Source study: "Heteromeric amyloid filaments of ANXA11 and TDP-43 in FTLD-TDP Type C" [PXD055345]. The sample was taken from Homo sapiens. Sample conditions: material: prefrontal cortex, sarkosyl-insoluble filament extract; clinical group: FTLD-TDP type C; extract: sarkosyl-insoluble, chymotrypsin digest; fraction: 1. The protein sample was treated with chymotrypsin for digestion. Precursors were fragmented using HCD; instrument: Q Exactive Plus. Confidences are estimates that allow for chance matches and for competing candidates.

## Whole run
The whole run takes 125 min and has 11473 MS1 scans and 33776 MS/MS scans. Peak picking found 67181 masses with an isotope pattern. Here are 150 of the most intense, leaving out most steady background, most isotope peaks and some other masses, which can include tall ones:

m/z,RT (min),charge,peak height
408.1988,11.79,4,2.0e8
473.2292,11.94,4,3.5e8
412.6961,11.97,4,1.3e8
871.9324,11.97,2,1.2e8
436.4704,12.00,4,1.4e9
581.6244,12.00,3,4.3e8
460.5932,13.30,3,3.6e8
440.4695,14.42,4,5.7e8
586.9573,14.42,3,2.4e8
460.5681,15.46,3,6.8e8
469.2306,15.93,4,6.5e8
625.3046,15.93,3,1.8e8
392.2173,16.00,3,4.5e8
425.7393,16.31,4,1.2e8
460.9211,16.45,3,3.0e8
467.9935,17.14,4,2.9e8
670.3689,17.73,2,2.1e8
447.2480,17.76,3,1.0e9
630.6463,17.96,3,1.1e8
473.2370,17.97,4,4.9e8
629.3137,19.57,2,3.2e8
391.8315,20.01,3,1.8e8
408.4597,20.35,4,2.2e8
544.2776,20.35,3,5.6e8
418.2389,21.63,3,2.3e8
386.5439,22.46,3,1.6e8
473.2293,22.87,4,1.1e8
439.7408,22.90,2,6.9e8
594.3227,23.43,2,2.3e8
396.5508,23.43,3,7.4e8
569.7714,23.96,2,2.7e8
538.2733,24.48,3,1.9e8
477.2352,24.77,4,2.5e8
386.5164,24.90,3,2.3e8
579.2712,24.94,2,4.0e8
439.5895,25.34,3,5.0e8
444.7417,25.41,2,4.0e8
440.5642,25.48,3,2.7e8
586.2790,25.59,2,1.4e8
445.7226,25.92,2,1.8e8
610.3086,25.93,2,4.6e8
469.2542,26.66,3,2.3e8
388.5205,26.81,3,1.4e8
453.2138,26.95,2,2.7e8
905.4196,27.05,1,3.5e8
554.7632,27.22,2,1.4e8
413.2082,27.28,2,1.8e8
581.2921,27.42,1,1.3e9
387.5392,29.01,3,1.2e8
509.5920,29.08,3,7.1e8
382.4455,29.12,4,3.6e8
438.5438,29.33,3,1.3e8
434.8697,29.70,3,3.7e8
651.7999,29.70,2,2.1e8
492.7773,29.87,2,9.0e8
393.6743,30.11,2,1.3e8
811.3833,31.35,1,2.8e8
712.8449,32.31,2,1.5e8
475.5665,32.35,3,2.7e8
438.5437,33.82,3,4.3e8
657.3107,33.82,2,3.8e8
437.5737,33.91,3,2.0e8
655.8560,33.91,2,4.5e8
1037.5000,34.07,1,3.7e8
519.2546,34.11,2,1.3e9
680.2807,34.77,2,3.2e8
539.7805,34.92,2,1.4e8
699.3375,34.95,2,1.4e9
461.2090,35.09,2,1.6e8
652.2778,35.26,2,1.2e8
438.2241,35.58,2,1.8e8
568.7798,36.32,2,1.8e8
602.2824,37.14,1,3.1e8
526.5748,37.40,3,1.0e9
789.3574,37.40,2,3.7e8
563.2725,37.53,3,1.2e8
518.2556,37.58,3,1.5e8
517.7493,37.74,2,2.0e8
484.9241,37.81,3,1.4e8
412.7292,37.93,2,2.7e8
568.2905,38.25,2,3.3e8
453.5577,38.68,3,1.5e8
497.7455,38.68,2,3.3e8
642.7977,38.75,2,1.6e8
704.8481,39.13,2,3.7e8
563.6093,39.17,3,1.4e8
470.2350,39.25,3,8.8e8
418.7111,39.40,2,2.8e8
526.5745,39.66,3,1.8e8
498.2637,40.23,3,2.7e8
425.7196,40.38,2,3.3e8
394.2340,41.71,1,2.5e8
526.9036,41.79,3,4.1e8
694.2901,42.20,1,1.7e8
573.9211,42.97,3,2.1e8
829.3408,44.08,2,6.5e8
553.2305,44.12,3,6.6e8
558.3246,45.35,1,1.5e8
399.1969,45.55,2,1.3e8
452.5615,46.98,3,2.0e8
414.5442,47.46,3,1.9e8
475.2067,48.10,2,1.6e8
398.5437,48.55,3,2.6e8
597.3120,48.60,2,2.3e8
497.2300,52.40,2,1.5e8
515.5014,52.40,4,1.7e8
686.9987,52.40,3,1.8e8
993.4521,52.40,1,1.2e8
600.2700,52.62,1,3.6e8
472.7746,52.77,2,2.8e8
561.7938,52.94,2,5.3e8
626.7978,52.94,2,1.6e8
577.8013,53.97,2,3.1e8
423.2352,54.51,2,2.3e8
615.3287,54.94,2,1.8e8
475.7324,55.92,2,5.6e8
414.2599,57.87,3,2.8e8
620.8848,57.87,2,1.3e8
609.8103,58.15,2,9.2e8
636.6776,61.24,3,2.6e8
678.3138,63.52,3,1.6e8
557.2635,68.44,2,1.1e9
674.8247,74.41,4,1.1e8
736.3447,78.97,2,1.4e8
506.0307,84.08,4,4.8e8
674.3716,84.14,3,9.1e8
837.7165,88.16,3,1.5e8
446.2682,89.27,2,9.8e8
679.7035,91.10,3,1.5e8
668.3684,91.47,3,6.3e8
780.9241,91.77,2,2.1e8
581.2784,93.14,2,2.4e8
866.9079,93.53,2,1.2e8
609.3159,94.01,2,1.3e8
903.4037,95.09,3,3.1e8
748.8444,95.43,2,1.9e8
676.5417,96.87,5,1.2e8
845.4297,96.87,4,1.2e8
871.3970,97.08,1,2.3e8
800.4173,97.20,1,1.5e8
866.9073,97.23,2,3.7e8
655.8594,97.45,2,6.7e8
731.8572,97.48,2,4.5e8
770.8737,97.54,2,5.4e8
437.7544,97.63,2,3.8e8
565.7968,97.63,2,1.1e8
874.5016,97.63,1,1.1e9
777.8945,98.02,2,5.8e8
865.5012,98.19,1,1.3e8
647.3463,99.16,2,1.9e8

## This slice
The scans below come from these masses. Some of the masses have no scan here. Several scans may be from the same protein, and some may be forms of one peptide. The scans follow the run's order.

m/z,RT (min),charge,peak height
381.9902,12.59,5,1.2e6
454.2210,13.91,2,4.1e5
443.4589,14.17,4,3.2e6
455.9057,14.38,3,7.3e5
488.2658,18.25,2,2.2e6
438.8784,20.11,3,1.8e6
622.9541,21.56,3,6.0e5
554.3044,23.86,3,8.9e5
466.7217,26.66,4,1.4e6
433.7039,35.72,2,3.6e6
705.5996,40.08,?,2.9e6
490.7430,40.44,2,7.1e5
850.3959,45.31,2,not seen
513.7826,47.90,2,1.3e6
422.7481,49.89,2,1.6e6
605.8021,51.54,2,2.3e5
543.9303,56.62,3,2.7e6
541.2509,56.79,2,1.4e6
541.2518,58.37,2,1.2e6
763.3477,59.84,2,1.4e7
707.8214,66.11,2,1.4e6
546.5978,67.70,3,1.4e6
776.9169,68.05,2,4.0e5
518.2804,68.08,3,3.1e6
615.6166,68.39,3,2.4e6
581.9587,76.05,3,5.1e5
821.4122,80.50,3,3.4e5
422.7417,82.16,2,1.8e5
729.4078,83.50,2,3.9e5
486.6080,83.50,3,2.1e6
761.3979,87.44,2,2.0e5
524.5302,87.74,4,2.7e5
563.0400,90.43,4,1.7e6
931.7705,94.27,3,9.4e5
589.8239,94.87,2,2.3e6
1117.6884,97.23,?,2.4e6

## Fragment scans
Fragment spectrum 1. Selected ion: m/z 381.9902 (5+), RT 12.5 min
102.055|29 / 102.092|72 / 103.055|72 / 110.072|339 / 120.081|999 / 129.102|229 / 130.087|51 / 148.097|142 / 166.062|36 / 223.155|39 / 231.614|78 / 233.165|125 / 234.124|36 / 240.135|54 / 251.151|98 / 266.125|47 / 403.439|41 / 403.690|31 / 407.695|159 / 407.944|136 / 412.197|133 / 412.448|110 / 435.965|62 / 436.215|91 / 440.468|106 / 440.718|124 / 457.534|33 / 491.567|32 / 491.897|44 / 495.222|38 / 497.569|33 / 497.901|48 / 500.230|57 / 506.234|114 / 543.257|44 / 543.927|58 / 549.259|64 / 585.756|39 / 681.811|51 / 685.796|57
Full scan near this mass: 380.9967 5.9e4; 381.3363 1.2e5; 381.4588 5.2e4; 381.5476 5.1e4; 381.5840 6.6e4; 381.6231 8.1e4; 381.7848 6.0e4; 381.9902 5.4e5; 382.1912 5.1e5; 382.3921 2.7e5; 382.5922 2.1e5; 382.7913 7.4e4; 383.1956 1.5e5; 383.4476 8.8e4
Plausible peptides: no reliable match

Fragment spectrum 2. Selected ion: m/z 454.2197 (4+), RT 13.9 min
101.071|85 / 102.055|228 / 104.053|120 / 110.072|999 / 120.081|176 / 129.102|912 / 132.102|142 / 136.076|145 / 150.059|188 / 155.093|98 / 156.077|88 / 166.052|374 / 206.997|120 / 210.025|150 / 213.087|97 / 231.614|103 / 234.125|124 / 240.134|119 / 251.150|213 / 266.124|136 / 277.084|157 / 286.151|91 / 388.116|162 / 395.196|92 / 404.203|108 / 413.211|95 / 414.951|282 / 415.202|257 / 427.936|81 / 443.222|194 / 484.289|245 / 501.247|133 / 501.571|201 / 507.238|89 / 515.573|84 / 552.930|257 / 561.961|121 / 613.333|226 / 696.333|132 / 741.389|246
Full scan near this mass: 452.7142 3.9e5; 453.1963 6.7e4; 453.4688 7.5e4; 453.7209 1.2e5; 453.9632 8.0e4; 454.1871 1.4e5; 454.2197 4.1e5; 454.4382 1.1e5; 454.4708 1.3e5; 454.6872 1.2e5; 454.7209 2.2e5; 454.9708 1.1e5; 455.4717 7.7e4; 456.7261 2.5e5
Plausible peptides: unassigned

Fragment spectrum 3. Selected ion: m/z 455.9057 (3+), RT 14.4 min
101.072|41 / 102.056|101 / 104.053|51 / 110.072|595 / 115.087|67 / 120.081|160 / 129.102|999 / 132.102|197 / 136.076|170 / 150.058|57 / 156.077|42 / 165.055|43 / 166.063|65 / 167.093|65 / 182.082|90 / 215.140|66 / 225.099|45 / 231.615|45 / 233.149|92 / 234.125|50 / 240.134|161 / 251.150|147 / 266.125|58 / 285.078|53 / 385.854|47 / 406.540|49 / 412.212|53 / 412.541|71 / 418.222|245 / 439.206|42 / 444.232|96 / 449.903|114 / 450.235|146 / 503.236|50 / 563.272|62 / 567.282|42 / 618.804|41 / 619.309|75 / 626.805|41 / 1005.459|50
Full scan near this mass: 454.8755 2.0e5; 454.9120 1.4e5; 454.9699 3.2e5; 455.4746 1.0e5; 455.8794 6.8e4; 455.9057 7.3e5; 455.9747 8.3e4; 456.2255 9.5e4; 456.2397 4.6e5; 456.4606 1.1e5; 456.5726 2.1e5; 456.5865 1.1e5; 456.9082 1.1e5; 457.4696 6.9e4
Plausible peptides:
- KSMKGAGTDEKTL (good)
From: Annexin A6 (ANXA6, P08133)
Assigned peaks: [(102.056, "immonium E"), (104.053, "immonium M"), (132.102, "y1"), (215.140, "y2-H2O"), (233.149, "y2"), (449.903, "precursor-H2O+++"), (450.235, "precursor-NH3+++"), (503.236, "b10++"), (567.282, "b11++"), (619.309, "y12++"), (1005.459, "b10")]

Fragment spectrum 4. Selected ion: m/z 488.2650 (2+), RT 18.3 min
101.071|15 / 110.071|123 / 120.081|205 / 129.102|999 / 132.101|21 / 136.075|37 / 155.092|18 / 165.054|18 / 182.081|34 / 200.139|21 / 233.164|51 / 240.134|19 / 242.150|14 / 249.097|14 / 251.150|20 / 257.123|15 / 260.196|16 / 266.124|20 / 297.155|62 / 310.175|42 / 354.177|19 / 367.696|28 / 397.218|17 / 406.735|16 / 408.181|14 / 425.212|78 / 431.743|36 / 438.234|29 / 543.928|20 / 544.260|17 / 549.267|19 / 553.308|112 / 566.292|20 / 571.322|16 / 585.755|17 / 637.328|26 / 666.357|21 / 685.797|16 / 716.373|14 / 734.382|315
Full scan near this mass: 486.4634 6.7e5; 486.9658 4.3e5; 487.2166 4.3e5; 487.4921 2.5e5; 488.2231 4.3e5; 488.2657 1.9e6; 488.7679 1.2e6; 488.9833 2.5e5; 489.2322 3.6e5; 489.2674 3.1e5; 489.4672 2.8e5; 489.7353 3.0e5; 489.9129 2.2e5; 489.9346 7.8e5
Plausible peptides:
- (ac)-AKPAQGAKY (firm)
From: Annexin A6 (ANXA6, P08133)
Assigned peaks: [(101.071, "immonium Q"), (136.075, "immonium Y"), (182.081, "y1"), (242.150, "b2"), (257.123, "int(AQG)"), (297.155, "int(PAQ)"), (310.175, "y2"), (354.177, "int(PAQG)"), (367.696, "y7++"), (425.212, "int(PAQGA)"), (431.743, "y8++"), (438.234, "y4"), (549.267, "y5-NH3"), (553.308, "int(PAQGAK)"), (566.292, "y5"), (637.328, "y6"), (666.357, "b7"), (734.382, "y7")]

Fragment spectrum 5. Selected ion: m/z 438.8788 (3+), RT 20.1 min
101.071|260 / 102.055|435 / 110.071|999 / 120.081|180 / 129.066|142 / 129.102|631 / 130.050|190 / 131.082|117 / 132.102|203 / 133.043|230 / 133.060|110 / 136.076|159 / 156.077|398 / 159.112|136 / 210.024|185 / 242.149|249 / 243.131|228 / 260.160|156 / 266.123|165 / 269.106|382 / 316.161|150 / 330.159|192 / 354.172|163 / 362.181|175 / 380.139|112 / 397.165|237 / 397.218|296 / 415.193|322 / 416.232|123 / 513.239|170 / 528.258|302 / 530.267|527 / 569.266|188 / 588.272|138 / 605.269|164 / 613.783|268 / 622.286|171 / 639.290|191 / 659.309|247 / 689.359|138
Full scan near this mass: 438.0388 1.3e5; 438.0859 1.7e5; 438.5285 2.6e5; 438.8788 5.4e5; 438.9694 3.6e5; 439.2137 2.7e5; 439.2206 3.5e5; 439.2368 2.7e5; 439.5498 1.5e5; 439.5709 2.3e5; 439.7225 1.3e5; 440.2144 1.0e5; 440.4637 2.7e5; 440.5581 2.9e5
Plausible peptides:
- ASRTNEQMHQL (firm)
From: Annexin A6 (ANXA6, P08133)
Assigned peaks: [(101.071, "immonium Q"), (102.055, "immonium E"), (110.071, "immonium H"), (131.082, "a2"), (132.102, "y1"), (242.149, "y2-H2O"), (243.131, "y2-NH3"), (260.160, "y2"), (266.123, "int(HQ)"), (269.106, "int(MH)"), (330.159, "b6++"), (397.165, "int(QMH)"), (397.218, "y3"), (513.239, "b5-NH3"), (528.258, "y4"), (530.267, "b5"), (613.783, "y10-NH3++"), (639.290, "y5-NH3"), (659.309, "b6")]

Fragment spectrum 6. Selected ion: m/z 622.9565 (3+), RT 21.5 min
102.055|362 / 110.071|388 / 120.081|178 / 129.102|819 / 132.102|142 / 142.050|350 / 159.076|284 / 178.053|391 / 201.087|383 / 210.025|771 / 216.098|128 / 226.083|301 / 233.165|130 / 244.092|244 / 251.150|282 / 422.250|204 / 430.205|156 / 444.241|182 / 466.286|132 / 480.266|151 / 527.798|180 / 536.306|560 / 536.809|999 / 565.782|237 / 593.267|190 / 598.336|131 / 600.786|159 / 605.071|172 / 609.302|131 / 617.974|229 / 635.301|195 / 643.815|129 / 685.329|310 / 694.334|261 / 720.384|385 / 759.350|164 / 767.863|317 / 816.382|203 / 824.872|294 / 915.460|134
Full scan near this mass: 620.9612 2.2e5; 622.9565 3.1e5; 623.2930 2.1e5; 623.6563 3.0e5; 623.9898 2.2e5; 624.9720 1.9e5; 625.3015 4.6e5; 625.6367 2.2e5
Plausible peptides:
- TRKPDSMVTNSSTENEA (good)
From: Cytoplasmic dynein 1 light intermediate chain 2 (DYNC1LI2, O43237)
Assigned peaks: [(102.055, "immonium E"), (201.087, "y2-H2O"), (466.286, "b4-NH3"), (565.782, "b10++"), (598.336, "b5"), (600.786, "b11-NH3++"), (609.302, "b11++"), (643.815, "b12-H2O++"), (694.334, "b13-H2O++"), (759.350, "b14-NH3++"), (767.863, "b14++"), (816.382, "b15-NH3++"), (824.872, "b15++"), (915.460, "b8")]

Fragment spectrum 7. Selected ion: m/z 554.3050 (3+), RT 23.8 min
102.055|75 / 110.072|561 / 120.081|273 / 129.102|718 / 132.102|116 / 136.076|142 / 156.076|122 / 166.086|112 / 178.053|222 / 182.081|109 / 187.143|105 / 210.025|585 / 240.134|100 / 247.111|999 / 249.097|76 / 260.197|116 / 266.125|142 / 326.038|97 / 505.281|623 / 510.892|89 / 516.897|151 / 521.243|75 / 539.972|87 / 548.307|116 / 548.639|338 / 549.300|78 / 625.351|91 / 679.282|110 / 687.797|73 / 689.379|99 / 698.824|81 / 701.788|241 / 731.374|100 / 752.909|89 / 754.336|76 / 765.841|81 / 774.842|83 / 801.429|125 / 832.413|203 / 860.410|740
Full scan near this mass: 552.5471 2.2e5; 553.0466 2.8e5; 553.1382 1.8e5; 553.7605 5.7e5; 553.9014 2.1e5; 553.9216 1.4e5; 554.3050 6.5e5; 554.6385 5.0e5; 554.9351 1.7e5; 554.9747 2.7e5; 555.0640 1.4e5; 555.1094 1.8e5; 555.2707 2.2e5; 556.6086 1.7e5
Plausible peptides:
- RSNVQRQQIRQTF (speculative)
From: Annexin A6 (ANXA6, P08133), if the peptide is right
Assigned peaks: [(120.081, "immonium F"), (166.086, "y1"), (548.307, "precursor-H2O+++"), (548.639, "precursor-NH3+++"), (625.351, "b10-NH3++"), (689.379, "b11-NH3++"), (752.909, "y12++")]

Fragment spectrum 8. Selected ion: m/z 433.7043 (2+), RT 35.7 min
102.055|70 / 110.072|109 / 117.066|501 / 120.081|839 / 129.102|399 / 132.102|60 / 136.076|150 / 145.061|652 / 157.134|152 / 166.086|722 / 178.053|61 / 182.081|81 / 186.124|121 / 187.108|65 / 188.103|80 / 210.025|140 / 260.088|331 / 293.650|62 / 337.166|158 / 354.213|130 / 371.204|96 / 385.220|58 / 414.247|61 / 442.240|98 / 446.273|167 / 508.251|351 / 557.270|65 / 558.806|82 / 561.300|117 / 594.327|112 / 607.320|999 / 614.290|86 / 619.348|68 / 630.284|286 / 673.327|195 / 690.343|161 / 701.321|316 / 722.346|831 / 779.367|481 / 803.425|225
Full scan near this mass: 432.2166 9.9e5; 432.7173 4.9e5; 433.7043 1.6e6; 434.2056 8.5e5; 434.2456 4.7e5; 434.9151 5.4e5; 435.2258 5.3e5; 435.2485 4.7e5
Plausible peptides:
- SGDVRDAF (firm)
From: Annexin A6 (ANXA6, P08133)
Assigned peaks: [(117.066, "a2"), (120.081, "immonium F"), (145.061, "b2"), (166.086, "y1"), (260.088, "b3"), (371.204, "int(DVR)"), (442.240, "int(VRDA)"), (508.251, "y4"), (607.320, "y5"), (630.284, "b6"), (673.327, "a7"), (701.321, "b7"), (722.346, "y6"), (779.367, "y7")]

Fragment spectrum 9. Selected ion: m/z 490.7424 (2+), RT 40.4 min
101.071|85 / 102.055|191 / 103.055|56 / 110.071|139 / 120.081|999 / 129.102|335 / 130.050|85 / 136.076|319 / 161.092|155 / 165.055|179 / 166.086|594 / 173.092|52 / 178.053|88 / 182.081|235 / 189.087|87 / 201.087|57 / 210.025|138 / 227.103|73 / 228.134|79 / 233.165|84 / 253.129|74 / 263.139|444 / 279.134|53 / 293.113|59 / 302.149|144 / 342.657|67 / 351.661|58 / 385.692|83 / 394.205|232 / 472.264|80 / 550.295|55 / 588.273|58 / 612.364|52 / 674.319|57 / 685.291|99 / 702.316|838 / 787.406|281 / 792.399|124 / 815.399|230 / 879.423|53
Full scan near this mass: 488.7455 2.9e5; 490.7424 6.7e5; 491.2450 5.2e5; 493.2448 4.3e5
Plausible peptides:
- TSQRDNIF (firm)
From: Ras-related GTP-binding protein A (RRAGA, Q7L523) (or a close relative)
Assigned peaks: [(101.071, "immonium Q"), (120.081, "immonium F"), (161.092, "a2"), (166.086, "y1"), (189.087, "b2"), (228.134, "int(NI)"), (342.657, "b6-H2O++"), (351.661, "b6++"), (588.273, "b5"), (674.319, "a6"), (685.291, "b6-NH3"), (702.316, "b6"), (787.406, "a7"), (792.399, "y6"), (815.399, "b7"), (879.423, "y7")]

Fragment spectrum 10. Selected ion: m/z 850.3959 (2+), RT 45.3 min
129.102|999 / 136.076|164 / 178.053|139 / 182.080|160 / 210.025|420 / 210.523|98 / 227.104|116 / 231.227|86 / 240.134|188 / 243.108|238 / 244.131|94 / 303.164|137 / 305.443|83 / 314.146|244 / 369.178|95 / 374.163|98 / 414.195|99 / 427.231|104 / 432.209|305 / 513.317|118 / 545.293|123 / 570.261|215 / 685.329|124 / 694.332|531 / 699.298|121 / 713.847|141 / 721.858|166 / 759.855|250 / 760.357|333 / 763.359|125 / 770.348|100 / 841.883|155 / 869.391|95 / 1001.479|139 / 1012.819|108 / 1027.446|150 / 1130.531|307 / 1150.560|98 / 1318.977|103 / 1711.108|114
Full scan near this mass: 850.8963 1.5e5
Plausible peptides:
- SSKELQEQAEKEMY (firm)
From: Deubiquitinating protein VCPIP1 (VCPIP1, Q96JH7)
Assigned peaks: [(136.076, "immonium Y"), (182.080, "y1"), (303.164, "b3"), (414.195, "b4-H2O"), (432.209, "b4"), (545.293, "b5"), (570.261, "y4"), (685.329, "b12-H2O++"), (694.332, "b12++"), (699.298, "y5"), (759.855, "b13++"), (760.357, "b13++ isotope"), (763.359, "y12++"), (770.348, "y6"), (841.883, "precursor-NH3++"), (1001.479, "b9"), (1027.446, "y8"), (1130.531, "b10")]

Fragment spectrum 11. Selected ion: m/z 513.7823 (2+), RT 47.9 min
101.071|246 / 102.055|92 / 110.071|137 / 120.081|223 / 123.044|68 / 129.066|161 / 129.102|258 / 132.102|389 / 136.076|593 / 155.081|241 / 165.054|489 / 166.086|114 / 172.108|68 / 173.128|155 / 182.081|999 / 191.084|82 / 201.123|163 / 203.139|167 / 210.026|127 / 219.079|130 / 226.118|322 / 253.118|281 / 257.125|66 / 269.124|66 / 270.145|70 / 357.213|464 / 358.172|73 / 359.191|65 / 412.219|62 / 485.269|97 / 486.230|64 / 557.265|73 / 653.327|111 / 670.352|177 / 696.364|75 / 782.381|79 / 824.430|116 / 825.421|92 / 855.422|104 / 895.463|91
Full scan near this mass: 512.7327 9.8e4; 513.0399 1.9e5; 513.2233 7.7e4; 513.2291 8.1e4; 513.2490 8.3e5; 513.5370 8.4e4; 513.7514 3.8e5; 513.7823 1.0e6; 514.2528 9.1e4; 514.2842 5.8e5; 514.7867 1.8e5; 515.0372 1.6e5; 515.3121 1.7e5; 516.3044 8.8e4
Plausible peptides:
- ANKQDLPGAL (good)
From: ADP-ribosylation factor-like protein 2 (ARL2, P36404)
Assigned peaks: [(101.071, "immonium Q"), (132.102, "y1"), (203.139, "y2"), (226.118, "int(PGA)"), (357.213, "y4"), (485.269, "int(KQDL)"), (486.230, "int(NKQD)"), (557.265, "b5"), (653.327, "b6-NH3"), (670.352, "b6"), (824.430, "b8"), (895.463, "b9")]

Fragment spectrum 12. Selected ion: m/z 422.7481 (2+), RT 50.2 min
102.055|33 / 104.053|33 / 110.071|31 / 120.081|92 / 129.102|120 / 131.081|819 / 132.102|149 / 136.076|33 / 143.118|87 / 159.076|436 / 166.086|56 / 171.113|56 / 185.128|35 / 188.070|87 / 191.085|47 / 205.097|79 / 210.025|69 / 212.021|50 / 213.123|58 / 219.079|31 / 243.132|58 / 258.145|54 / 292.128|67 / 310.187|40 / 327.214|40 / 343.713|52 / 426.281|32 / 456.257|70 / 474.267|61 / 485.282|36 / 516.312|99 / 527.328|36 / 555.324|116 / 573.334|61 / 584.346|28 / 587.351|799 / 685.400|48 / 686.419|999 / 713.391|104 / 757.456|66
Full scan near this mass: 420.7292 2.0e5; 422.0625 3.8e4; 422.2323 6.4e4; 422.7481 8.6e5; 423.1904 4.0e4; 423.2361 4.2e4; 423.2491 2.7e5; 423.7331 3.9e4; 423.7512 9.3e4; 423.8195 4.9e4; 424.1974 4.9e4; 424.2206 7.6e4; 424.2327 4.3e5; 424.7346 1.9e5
Plausible peptides:
- SAVARVEL (firm)
From: Annexin A6 (ANXA6, P08133)
Assigned peaks: [(102.055, "immonium E"), (131.081, "a2"), (132.102, "y1"), (143.118, "int(AV-CO)"), (159.076, "b2"), (171.113, "int(AV)"), (243.132, "y2-H2O"), (258.145, "b3"), (327.214, "int(VAR)"), (343.713, "y6++"), (426.281, "int(VARV)"), (456.257, "int(ARVE)"), (485.282, "b5"), (516.312, "y4"), (584.346, "b6"), (587.351, "y5"), (685.400, "a7"), (686.419, "y6"), (713.391, "b7"), (757.456, "y7")]

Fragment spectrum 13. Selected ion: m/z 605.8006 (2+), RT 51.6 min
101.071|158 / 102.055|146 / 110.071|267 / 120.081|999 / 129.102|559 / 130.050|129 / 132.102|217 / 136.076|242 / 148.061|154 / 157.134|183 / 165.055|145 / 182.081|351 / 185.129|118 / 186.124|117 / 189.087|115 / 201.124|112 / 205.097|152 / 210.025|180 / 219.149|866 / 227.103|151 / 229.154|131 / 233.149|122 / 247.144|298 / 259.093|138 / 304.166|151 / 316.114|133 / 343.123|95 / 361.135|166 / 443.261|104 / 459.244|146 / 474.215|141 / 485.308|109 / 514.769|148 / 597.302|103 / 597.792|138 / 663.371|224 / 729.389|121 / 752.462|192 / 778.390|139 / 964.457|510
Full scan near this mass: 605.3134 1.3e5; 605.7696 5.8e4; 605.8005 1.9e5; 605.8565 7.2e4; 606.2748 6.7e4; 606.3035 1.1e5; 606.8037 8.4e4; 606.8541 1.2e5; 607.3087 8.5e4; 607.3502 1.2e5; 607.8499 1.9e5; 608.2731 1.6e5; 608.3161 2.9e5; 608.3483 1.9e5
Plausible peptides:
- VFGEDGSGKTTL (firm)
From: Cytoplasmic dynein 1 light intermediate chain 2 (DYNC1LI2, O43237)
Assigned peaks: [(102.055, "immonium E"), (120.081, "immonium F"), (132.102, "y1"), (186.124, "int(GK)"), (205.097, "int(FG)"), (219.149, "a2"), (233.149, "y2"), (247.144, "b2"), (304.166, "b3"), (474.215, "y10-NH3++"), (663.371, "y7"), (778.390, "y8"), (964.457, "y10")]

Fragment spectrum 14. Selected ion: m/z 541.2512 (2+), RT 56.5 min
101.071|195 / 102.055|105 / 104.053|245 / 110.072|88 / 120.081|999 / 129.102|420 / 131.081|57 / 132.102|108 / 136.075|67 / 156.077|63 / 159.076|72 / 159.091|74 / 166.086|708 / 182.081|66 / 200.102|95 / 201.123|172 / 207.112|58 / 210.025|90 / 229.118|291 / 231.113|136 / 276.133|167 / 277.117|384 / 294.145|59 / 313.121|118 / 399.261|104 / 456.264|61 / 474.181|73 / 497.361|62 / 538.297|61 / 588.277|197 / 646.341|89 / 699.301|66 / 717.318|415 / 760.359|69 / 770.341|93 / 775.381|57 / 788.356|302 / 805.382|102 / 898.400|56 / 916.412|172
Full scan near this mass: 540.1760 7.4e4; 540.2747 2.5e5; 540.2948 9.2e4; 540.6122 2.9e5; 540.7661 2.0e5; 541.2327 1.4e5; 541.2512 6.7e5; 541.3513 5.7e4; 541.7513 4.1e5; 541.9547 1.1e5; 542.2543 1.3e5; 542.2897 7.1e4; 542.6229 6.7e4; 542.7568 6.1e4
Plausible peptides:
- KWGTDEAQF (firm)
From: Annexin A6 (ANXA6, P08133)
Assigned peaks: [(101.071, "immonium Q"), (102.055, "immonium E"), (120.081, "immonium F"), (131.081, "int(GT-CO)"), (159.076, "int(GT)"), (159.091, "immonium W"), (166.086, "y1"), (200.102, "int(AQ)"), (276.133, "y2-H2O"), (277.117, "y2-NH3"), (294.145, "y2"), (588.277, "b5"), (717.318, "b6"), (760.359, "a7"), (770.341, "b7-H2O"), (788.356, "b7"), (898.400, "b8-H2O"), (916.412, "b8")]

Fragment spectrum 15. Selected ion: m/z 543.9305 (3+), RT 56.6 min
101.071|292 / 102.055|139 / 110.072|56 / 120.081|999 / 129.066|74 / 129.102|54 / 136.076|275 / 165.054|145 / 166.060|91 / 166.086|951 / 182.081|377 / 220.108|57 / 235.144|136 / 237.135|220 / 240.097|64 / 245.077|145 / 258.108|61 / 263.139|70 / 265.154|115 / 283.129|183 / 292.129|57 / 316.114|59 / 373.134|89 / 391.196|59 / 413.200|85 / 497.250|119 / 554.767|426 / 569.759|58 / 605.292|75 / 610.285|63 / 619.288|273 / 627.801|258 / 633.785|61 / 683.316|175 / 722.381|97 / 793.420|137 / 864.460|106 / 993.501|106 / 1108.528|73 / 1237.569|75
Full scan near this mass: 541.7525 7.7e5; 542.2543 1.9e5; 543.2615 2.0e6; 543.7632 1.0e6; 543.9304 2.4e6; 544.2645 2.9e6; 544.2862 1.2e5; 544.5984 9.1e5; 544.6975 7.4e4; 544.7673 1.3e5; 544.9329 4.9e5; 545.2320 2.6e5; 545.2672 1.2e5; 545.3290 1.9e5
Plausible peptides:
- VHDKELAAEDEQVF (firm)
From: Cytoplasmic dynein 1 light intermediate chain 2 (DYNC1LI2, O43237)
Assigned peaks: [(101.071, "immonium Q"), (102.055, "immonium E"), (110.072, "immonium H"), (120.081, "immonium F"), (166.086, "y1"), (237.135, "b2"), (240.097, "int(EQ-H2O)"), (245.077, "int(ED)"), (258.108, "int(EQ)"), (265.154, "y2"), (316.114, "int(AED)"), (373.134, "int(DEQ)"), (497.250, "b9++"), (554.767, "b10++"), (610.285, "b11-H2O++"), (619.288, "b11++"), (683.316, "b12++"), (722.381, "b6"), (793.420, "b7"), (864.460, "b8"), (993.501, "b9"), (1108.528, "b10"), (1237.569, "b11")]

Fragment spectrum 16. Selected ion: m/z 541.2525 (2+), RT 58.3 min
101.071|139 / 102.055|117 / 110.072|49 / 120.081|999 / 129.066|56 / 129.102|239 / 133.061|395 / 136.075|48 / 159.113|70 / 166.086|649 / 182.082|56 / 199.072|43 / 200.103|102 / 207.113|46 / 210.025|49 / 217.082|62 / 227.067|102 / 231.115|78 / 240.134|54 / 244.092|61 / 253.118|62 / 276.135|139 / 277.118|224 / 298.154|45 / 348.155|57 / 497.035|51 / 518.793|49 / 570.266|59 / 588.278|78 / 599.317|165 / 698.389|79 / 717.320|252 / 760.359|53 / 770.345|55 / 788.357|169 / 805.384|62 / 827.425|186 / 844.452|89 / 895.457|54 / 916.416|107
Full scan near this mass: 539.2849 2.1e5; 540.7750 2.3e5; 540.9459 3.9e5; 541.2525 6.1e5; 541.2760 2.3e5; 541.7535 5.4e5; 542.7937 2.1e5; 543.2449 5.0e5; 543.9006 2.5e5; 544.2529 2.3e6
The same precursor as scan 14, but 2 min later. Recurring here: that scan's b5, b6, b7, b8 and y1.
Plausible peptides:
- KWGTDEAQF (good)
From: Annexin A6 (ANXA6, P08133)
Assigned peaks: [(101.071, "immonium Q"), (102.055, "immonium E"), (120.081, "immonium F"), (166.086, "y1"), (199.072, "int(TD-H2O)"), (200.103, "int(AQ)"), (217.082, "int(TD)"), (276.135, "y2-H2O"), (277.118, "y2-NH3"), (298.154, "b2-NH3"), (348.155, "y3-NH3"), (570.266, "b5-H2O"), (588.278, "b5"), (717.320, "b6"), (760.359, "a7"), (770.345, "b7-H2O"), (788.357, "b7"), (916.416, "b8")]

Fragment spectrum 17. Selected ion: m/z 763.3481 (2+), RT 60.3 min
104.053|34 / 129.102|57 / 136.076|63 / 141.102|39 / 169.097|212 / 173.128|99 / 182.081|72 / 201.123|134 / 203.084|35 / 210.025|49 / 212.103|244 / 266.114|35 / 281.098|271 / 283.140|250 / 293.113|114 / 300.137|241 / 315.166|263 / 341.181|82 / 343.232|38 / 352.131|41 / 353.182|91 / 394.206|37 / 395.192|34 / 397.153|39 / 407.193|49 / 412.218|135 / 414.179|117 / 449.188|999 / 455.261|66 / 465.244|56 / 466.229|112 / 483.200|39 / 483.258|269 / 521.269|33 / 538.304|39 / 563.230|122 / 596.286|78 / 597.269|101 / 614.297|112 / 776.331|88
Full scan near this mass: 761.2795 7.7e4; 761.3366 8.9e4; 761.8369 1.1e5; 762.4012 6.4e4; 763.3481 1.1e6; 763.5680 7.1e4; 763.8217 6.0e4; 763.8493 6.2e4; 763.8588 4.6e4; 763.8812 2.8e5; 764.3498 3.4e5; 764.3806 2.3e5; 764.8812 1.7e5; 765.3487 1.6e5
Plausible peptides:
- DSRC(cam)SVAPGSVVEY (tentative)
From: Fucose-1-phosphate guanylyltransferase (FPGT, O14772), if the peptide is right
Assigned peaks: [(136.076, "immonium Y"), (182.081, "y1"), (293.113, "y2-H2O"), (596.286, "y5"), (776.331, "b7")]

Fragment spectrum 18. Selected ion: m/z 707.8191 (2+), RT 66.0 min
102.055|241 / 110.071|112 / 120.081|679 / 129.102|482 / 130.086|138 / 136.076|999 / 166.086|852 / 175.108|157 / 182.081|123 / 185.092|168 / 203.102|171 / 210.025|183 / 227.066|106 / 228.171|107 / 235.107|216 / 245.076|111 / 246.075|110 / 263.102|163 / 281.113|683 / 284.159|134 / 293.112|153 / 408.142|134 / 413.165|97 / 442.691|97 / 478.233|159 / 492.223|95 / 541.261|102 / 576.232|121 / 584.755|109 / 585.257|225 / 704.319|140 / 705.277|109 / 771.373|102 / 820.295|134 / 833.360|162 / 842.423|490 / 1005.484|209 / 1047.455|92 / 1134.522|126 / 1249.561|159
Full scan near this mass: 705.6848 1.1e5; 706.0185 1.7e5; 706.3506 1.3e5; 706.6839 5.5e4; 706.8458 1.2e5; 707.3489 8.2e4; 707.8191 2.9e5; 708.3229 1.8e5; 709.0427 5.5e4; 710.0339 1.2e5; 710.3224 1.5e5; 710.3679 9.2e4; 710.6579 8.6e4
Plausible peptides:
- TTVKPEDAYEDF (firm)
From: Cytoplasmic dynein 1 light intermediate chain 2 (DYNC1LI2, O43237)
Assigned peaks: [(102.055, "immonium E"), (120.081, "immonium F"), (136.076, "immonium Y"), (166.086, "y1"), (175.108, "a2"), (185.092, "b2-H2O"), (203.102, "b2"), (227.066, "int(ED-H2O)"), (228.171, "int(VK)"), (235.107, "int(AY)"), (245.076, "int(ED)"), (263.102, "y2-H2O"), (281.113, "y2"), (284.159, "b3-H2O"), (293.112, "int(YE)"), (408.142, "int(YED)"), (413.165, "int(PEDA)"), (576.232, "int(PEDAY)"), (771.373, "b7"), (842.423, "b8"), (1005.484, "b9"), (1134.522, "b10"), (1249.561, "b11")]

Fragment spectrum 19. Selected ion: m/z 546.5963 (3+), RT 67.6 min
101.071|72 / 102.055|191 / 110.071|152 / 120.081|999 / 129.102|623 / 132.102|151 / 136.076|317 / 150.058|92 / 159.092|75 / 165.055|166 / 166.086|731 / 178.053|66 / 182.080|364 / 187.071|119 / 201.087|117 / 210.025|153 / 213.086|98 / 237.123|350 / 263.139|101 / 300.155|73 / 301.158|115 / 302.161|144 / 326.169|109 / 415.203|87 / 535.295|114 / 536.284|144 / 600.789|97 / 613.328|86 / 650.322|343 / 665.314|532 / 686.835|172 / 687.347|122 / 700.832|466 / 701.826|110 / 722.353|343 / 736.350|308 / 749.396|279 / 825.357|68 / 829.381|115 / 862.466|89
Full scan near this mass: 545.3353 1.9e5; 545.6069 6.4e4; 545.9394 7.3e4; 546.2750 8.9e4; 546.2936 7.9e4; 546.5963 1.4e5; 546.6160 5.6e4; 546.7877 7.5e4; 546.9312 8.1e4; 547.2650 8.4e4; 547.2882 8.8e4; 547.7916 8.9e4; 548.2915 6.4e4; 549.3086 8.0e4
Plausible peptides:
- ELRVDMRDGQEAAF isolated at M+1 (good)
From: Tenascin-R (TNR, Q92752)
Assigned peaks: [(101.071, "immonium Q"), (102.055, "a1"), (120.081, "immonium F"), (166.086, "y1"), (201.087, "int(EA)"), (237.123, "y2"), (600.789, "b10++"), (613.328, "b5"), (665.314, "b11++"), (700.832, "b12++"), (736.350, "b13++")]

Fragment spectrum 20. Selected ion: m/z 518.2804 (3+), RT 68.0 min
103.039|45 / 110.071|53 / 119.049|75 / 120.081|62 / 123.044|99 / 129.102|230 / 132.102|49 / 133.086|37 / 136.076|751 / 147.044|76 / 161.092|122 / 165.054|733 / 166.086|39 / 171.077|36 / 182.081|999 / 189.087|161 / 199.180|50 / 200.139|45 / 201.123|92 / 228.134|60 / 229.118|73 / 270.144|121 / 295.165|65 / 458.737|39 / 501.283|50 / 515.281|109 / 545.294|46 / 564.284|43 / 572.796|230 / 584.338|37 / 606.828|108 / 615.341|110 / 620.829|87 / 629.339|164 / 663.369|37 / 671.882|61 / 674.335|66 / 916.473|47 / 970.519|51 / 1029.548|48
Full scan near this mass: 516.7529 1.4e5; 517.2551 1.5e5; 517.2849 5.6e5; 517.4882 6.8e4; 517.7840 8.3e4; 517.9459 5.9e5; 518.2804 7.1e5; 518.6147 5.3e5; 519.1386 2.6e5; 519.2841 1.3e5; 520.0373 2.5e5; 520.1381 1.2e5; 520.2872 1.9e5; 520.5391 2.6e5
Plausible peptides:
- TSVKEEKNLDLLY isolated at M+1 (firm)
From: Cytoplasmic dynein 1 light intermediate chain 2 (DYNC1LI2, O43237)
Assigned peaks: [(136.076, "immonium Y"), (161.092, "a2"), (171.077, "b2-H2O"), (182.081, "y1"), (189.087, "b2"), (200.139, "int(NL-CO)"), (201.123, "int(LD-CO)"), (228.134, "int(NL)"), (229.118, "int(LD)"), (270.144, "b3-H2O"), (295.165, "y2"), (458.737, "b8++"), (515.281, "b9++"), (545.294, "b5"), (564.284, "b10-NH3++"), (572.796, "b10++"), (620.829, "b11-NH3++"), (629.339, "b11++"), (674.335, "b6"), (916.473, "b8"), (1029.548, "b9")]

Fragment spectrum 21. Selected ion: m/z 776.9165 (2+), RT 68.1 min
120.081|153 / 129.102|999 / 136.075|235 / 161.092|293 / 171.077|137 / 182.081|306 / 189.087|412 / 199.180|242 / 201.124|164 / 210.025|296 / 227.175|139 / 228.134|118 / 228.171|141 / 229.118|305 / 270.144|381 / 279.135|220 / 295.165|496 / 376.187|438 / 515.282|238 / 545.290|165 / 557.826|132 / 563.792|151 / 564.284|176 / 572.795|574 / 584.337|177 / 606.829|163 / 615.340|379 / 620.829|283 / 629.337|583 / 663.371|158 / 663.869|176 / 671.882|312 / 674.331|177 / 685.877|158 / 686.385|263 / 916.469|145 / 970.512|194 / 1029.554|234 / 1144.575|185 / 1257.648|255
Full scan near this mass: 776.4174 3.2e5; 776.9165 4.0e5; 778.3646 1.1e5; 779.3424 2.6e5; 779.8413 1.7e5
Plausible peptides:
- TSVKEEKNLDLLY isolated at M+1 (firm)
From: Cytoplasmic dynein 1 light intermediate chain 2 (DYNC1LI2, O43237)
Assigned peaks: [(136.075, "immonium Y"), (161.092, "a2"), (171.077, "b2-H2O"), (182.081, "y1"), (189.087, "b2"), (199.180, "int(LL-CO)"), (201.124, "int(LD-CO)"), (227.175, "int(LL)"), (228.134, "int(NL)"), (228.171, "int(VK)"), (229.118, "int(LD)"), (270.144, "b3-H2O"), (295.165, "y2"), (515.282, "b9++"), (545.290, "b5"), (563.792, "b10-H2O++"), (564.284, "b10-NH3++"), (572.795, "b10++"), (620.829, "b11-NH3++"), (629.337, "b11++"), (674.331, "b6"), (685.877, "b12++"), (686.385, "b12++ isotope"), (916.469, "b8"), (1029.554, "b9"), (1144.575, "b10")]

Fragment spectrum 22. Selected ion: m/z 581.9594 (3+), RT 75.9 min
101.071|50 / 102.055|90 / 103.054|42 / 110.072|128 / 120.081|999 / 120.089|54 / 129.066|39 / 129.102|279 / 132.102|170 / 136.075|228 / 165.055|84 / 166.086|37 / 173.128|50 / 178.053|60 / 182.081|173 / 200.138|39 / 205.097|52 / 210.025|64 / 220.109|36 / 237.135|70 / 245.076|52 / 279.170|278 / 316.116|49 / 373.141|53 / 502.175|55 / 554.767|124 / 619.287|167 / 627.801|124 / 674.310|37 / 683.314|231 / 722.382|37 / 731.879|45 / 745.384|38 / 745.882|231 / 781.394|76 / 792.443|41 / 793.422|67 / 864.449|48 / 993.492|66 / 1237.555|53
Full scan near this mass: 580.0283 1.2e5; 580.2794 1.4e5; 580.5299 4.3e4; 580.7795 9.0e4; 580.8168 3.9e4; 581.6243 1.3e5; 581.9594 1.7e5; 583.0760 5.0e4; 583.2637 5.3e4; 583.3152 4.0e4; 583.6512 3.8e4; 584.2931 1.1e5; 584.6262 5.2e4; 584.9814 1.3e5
Plausible peptides:
- VHDKELAAEDEQVFL isolated at M+1 (firm)
From: Cytoplasmic dynein 1 light intermediate chain 2 (DYNC1LI2, O43237)
Assigned peaks: [(101.071, "immonium Q"), (102.055, "immonium E"), (110.072, "immonium H"), (120.081, "immonium F"), (132.102, "y1"), (237.135, "b2"), (245.076, "int(ED)"), (279.170, "y2"), (316.116, "int(AED)"), (502.175, "int(EDEQ)"), (554.767, "b10++"), (619.287, "b11++"), (674.310, "b12-H2O++"), (683.314, "b12++"), (722.382, "b6"), (793.422, "b7"), (864.449, "b8"), (993.492, "b9"), (1237.555, "b11")]

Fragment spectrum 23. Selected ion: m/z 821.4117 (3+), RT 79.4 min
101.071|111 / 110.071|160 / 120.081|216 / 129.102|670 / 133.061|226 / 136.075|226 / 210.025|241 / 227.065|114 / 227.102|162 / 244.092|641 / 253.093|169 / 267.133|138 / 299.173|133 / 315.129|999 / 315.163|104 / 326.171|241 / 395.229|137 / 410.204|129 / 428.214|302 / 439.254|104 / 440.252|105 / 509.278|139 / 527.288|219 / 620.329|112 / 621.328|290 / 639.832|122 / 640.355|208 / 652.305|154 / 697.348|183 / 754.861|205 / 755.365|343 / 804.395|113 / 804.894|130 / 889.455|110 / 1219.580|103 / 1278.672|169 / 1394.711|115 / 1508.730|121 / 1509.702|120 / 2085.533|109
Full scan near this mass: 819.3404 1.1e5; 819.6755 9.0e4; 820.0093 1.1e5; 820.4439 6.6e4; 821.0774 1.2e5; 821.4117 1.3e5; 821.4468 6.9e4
Plausible peptides: no reliable match

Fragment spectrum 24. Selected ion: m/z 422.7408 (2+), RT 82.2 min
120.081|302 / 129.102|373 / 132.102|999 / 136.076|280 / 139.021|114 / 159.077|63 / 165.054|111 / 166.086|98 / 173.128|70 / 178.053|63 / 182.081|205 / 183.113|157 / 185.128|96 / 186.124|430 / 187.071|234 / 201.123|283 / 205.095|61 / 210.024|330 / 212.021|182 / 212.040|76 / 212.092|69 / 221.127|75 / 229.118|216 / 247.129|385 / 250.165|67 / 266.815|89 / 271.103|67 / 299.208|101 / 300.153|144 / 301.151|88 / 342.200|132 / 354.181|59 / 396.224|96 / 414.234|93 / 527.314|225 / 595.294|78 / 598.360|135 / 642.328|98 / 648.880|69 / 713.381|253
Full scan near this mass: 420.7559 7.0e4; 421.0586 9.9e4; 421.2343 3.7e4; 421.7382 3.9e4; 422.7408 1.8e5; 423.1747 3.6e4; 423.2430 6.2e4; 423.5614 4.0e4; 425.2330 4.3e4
Plausible peptides:
- GKDLIADL (good)
From: Annexin A6 (ANXA6, P08133)
Assigned peaks: [(132.102, "y1"), (159.077, "int(AD-CO)"), (185.128, "int(IA)"), (186.124, "b2"), (187.071, "int(AD)"), (229.118, "y2-H2O"), (247.129, "y2"), (300.153, "y3-H2O"), (301.151, "b3"), (342.200, "int(DLI)"), (396.224, "b4-H2O"), (414.234, "b4"), (527.314, "b5"), (598.360, "b6"), (713.381, "b7")]

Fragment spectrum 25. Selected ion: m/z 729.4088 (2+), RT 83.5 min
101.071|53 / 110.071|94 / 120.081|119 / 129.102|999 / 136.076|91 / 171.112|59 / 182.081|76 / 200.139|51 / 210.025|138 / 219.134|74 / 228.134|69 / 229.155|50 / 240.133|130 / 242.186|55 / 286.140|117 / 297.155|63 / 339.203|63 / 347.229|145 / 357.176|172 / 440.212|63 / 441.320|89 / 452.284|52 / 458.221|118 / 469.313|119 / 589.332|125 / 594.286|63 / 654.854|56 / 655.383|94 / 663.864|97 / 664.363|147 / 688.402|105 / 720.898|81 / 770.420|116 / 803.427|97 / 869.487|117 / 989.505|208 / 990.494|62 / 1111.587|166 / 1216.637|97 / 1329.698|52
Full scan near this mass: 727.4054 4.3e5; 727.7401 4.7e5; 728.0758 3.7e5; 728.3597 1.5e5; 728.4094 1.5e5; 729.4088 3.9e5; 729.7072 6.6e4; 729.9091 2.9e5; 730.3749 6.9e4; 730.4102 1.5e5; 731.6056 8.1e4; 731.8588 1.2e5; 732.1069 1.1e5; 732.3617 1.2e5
Plausible peptides:
- KLNIWDVGGQKSL (firm)
From: ADP-ribosylation factor-like protein 2 (ARL2, P36404)
Assigned peaks: [(101.071, "immonium Q"), (200.139, "int(LN-CO)"), (219.134, "y2"), (228.134, "int(LN)"), (242.186, "b2"), (339.203, "b3-NH3"), (347.229, "y3"), (441.320, "a4"), (452.284, "b4-NH3"), (469.313, "b4"), (589.332, "y6"), (654.854, "b12-H2O++"), (663.864, "b12++"), (664.363, "b12++ isotope"), (688.402, "y7"), (720.898, "precursor-NH3++"), (770.420, "b6"), (803.427, "y8"), (869.487, "b7"), (989.505, "y9"), (1111.587, "b10"), (1216.637, "y11")]

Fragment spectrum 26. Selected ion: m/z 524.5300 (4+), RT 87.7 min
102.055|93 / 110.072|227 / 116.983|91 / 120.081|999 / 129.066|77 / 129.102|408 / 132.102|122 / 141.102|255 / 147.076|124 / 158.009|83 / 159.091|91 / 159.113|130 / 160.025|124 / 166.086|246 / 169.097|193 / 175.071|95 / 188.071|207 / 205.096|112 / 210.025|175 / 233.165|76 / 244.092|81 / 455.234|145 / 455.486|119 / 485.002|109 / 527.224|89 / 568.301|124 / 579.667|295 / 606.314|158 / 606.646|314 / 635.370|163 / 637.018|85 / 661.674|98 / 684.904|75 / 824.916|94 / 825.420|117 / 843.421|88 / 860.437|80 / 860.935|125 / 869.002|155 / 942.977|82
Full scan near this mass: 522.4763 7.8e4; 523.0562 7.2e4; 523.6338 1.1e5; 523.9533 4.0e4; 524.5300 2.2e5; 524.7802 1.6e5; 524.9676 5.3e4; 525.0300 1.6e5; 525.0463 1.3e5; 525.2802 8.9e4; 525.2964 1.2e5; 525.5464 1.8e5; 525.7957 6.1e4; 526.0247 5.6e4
Plausible peptides:
- IPAGWDNEKKIAILHENF (tentative)
From: Cytoplasmic dynein 1 light intermediate chain 2 (DYNC1LI2, O43237), if the peptide is right
Assigned peaks: [(102.055, "immonium E"), (110.072, "immonium H"), (120.081, "immonium F"), (159.091, "immonium W"), (166.086, "y1"), (527.224, "int(PAGWD)"), (825.420, "y7-H2O"), (843.421, "y7"), (942.977, "y16++")]

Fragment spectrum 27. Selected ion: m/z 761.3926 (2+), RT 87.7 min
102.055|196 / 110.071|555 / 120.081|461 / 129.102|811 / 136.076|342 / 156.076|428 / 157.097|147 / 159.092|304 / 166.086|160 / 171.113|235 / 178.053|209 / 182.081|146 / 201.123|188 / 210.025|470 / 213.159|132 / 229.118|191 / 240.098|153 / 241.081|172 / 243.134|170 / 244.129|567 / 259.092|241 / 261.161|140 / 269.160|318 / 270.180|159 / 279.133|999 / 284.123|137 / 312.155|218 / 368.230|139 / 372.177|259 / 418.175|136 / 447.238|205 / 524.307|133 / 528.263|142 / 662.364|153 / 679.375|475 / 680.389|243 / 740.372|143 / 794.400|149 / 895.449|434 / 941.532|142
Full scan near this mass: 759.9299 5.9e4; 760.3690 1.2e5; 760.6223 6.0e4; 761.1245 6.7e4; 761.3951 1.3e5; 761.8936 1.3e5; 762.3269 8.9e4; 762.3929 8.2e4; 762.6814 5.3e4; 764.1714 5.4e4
Plausible peptides:
- LGVEEVTDPDVVLH (firm)
From: Deubiquitinating protein VCPIP1 (VCPIP1, Q96JH7)
Assigned peaks: [(102.055, "immonium E"), (110.071, "immonium H"), (156.076, "y1"), (171.113, "b2"), (269.160, "y2"), (270.180, "b3"), (312.155, "int(PDV)"), (368.230, "y3"), (524.307, "int(PDVVL)"), (528.263, "b5"), (679.375, "y6"), (794.400, "y7"), (895.449, "y8")]

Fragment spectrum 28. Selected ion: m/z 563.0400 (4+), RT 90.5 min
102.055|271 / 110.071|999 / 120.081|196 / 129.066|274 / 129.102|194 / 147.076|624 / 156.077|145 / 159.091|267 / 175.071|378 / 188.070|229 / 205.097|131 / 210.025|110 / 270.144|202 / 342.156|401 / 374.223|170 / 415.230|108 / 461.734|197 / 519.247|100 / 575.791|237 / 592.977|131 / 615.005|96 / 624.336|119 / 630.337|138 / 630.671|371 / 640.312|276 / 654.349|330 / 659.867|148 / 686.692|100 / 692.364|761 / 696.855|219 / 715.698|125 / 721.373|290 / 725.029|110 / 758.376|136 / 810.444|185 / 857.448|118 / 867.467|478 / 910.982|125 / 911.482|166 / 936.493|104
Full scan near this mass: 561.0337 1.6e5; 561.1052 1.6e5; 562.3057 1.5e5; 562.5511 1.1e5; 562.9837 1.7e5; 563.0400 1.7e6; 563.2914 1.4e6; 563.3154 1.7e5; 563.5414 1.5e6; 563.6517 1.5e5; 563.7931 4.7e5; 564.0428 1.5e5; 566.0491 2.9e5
Plausible peptides:
- SSNAIREVLELDSIRSHHW (firm)
From: ADP-ribosylation factor-like protein 2 (ARL2, P36404)
Assigned peaks: [(102.055, "immonium E"), (110.071, "immonium H"), (147.076, "a2"), (159.091, "immonium W"), (175.071, "b2"), (205.097, "y1"), (342.156, "y2"), (461.734, "y7++"), (519.247, "y8++"), (575.791, "y9++"), (592.977, "y14+++"), (630.671, "y15+++"), (640.312, "y10++"), (654.349, "y16+++"), (692.364, "y17+++"), (696.855, "y11++"), (721.373, "y18+++"), (758.376, "b7"), (857.448, "b8"), (936.493, "y15-H2O++")]

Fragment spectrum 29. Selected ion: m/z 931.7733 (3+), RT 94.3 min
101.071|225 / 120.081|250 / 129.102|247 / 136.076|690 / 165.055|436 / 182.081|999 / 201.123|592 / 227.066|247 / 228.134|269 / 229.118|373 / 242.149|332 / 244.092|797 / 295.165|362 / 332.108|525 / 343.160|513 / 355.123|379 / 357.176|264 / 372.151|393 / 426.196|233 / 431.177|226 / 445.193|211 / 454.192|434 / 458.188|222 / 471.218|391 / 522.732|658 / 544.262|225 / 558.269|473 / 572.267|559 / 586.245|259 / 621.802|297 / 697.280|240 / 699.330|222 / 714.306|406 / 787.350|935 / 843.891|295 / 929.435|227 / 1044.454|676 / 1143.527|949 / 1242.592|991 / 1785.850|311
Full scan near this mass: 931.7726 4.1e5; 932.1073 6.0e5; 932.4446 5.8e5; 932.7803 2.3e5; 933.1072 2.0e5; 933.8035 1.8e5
Plausible peptides:
- LQGTREEDDVVSEDLVQQDVQDLY (good)
From: Annexin A6 (ANXA6, P08133)
Assigned peaks: [(101.071, "immonium Q"), (136.076, "immonium Y"), (182.081, "y1"), (201.123, "int(DL-CO)"), (228.134, "int(VQ)"), (229.118, "int(DL)"), (242.149, "b2"), (244.092, "int(QD)"), (295.165, "y2"), (332.108, "int(SED)"), (343.160, "int(QDV)"), (357.176, "int(QDL)"), (372.151, "int(QQD)"), (431.177, "int(VSED)"), (445.193, "int(SEDL)"), (458.188, "int(DVQD)"), (471.218, "int(VQQD)"), (522.732, "b9++"), (572.267, "b10++"), (621.802, "b11++"), (787.350, "b14++"), (843.891, "b15++"), (929.435, "b8"), (1044.454, "b9"), (1143.527, "b10"), (1242.592, "b11"), (1785.850, "b16")]

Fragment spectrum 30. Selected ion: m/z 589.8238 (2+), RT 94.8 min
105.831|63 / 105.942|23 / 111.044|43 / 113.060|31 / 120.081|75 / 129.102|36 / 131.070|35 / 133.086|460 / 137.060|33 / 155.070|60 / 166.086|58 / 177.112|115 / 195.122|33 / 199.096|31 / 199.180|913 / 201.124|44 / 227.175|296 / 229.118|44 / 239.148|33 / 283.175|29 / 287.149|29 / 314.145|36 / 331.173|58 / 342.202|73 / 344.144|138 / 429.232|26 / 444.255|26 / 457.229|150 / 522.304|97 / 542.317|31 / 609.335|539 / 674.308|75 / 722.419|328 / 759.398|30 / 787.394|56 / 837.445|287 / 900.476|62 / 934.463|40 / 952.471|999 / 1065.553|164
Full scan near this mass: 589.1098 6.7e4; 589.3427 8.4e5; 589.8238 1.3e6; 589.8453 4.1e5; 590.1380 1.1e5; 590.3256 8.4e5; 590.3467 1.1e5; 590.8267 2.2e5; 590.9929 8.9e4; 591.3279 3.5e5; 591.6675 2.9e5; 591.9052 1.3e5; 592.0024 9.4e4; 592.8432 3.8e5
Plausible peptides:
- LLDDISSRIF (firm)
From: ADP-ribosylation factor-like protein 2 (ARL2, P36404)
Assigned peaks: [(120.081, "immonium F"), (166.086, "y1"), (199.180, "a2"), (201.124, "int(IS)"), (227.175, "b2"), (229.118, "int(LD)"), (331.173, "int(SSR)"), (342.202, "b3"), (344.144, "int(LDD)"), (429.232, "a4"), (444.255, "int(ISSR)"), (457.229, "b4"), (522.304, "y4"), (609.335, "y5"), (722.419, "y6"), (837.445, "y7"), (900.476, "b8"), (934.463, "y8-H2O"), (952.471, "y8"), (1065.553, "y9")]

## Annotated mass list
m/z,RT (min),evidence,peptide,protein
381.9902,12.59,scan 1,not assigned,-
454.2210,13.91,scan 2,not assigned,-
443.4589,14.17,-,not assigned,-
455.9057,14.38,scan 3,KSMKGAGTDEKTL,ANXA6
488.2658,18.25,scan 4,(ac)-AKPAQGAKY,ANXA6
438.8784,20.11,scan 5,ASRTNEQMHQL,ANXA6
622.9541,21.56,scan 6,TRKPDSMVTNSSTENEA,DYNC1LI2
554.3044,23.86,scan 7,RSNVQRQQIRQTF (only a guess),"ANXA6, if the peptide is right"
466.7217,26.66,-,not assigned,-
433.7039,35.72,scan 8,SGDVRDAF,ANXA6
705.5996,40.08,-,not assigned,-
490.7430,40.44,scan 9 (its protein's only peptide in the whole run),TSQRDNIF,RRAGA (or a close relative) (rests on one peptide)
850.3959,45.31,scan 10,SSKELQEQAEKEMY,VCPIP1
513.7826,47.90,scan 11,ANKQDLPGAL,ARL2
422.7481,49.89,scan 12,SAVARVEL,ANXA6
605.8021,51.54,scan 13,VFGEDGSGKTTL,DYNC1LI2
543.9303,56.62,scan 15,VHDKELAAEDEQVF,DYNC1LI2
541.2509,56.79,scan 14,KWGTDEAQF,ANXA6
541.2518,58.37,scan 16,KWGTDEAQF,ANXA6
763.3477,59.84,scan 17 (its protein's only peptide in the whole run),DSRC(cam)SVAPGSVVEY (uncertain),"FPGT, if the peptide is right (rests on one peptide)"
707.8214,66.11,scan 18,TTVKPEDAYEDF,DYNC1LI2
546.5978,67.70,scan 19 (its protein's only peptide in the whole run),ELRVDMRDGQEAAF isolated at M+1,TNR (rests on one peptide)
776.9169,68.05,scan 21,TSVKEEKNLDLLY isolated at M+1,DYNC1LI2
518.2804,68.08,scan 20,TSVKEEKNLDLLY isolated at M+1,DYNC1LI2
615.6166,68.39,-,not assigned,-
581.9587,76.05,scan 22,VHDKELAAEDEQVFL isolated at M+1,DYNC1LI2
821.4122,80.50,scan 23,not assigned,-
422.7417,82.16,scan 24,GKDLIADL,ANXA6
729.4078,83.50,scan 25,KLNIWDVGGQKSL,ARL2
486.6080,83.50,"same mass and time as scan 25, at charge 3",KLNIWDVGGQKSL,ARL2
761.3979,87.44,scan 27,LGVEEVTDPDVVLH,VCPIP1
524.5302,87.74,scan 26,IPAGWDNEKKIAILHENF (uncertain),"DYNC1LI2, if the peptide is right"
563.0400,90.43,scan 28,SSNAIREVLELDSIRSHHW,ARL2
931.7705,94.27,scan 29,LQGTREEDDVVSEDLVQQDVQDLY,ANXA6
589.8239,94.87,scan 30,LLDDISSRIF,ARL2
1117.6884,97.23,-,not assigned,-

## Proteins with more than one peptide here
- Scans 3, 4, 5, 8, 12, 14, 16, 24 and 29: 8 peptides of Annexin A6 (ANXA6, P08133). These scans cover residues 2-10, 67-74, 120-130, 162-185, 191-199, 346-353, 583-590 and 610-622 of its 673 residues. Scan 7 may belong here too.
- Scans 6, 13, 15, 18, 20, 21 and 22: 6 peptides of Cytoplasmic dynein 1 light intermediate chain 2 (DYNC1LI2, O43237). These scans cover residues 59-70, 272-284, 328-339, 349-363 and 476-492 of its 492 residues. Scan 26 may belong here too.
- Scans 10 and 27: 2 peptides of Deubiquitinating protein VCPIP1 (VCPIP1, Q96JH7). These scans cover residues 83-96 and 881-894 of its 1222 residues.
- Scans 11, 25, 28 and 30: 4 peptides of ADP-ribosylation factor-like protein 2 (ARL2, P36404). These scans cover residues 61-73, 124-152 and 172-181 of its 184 residues.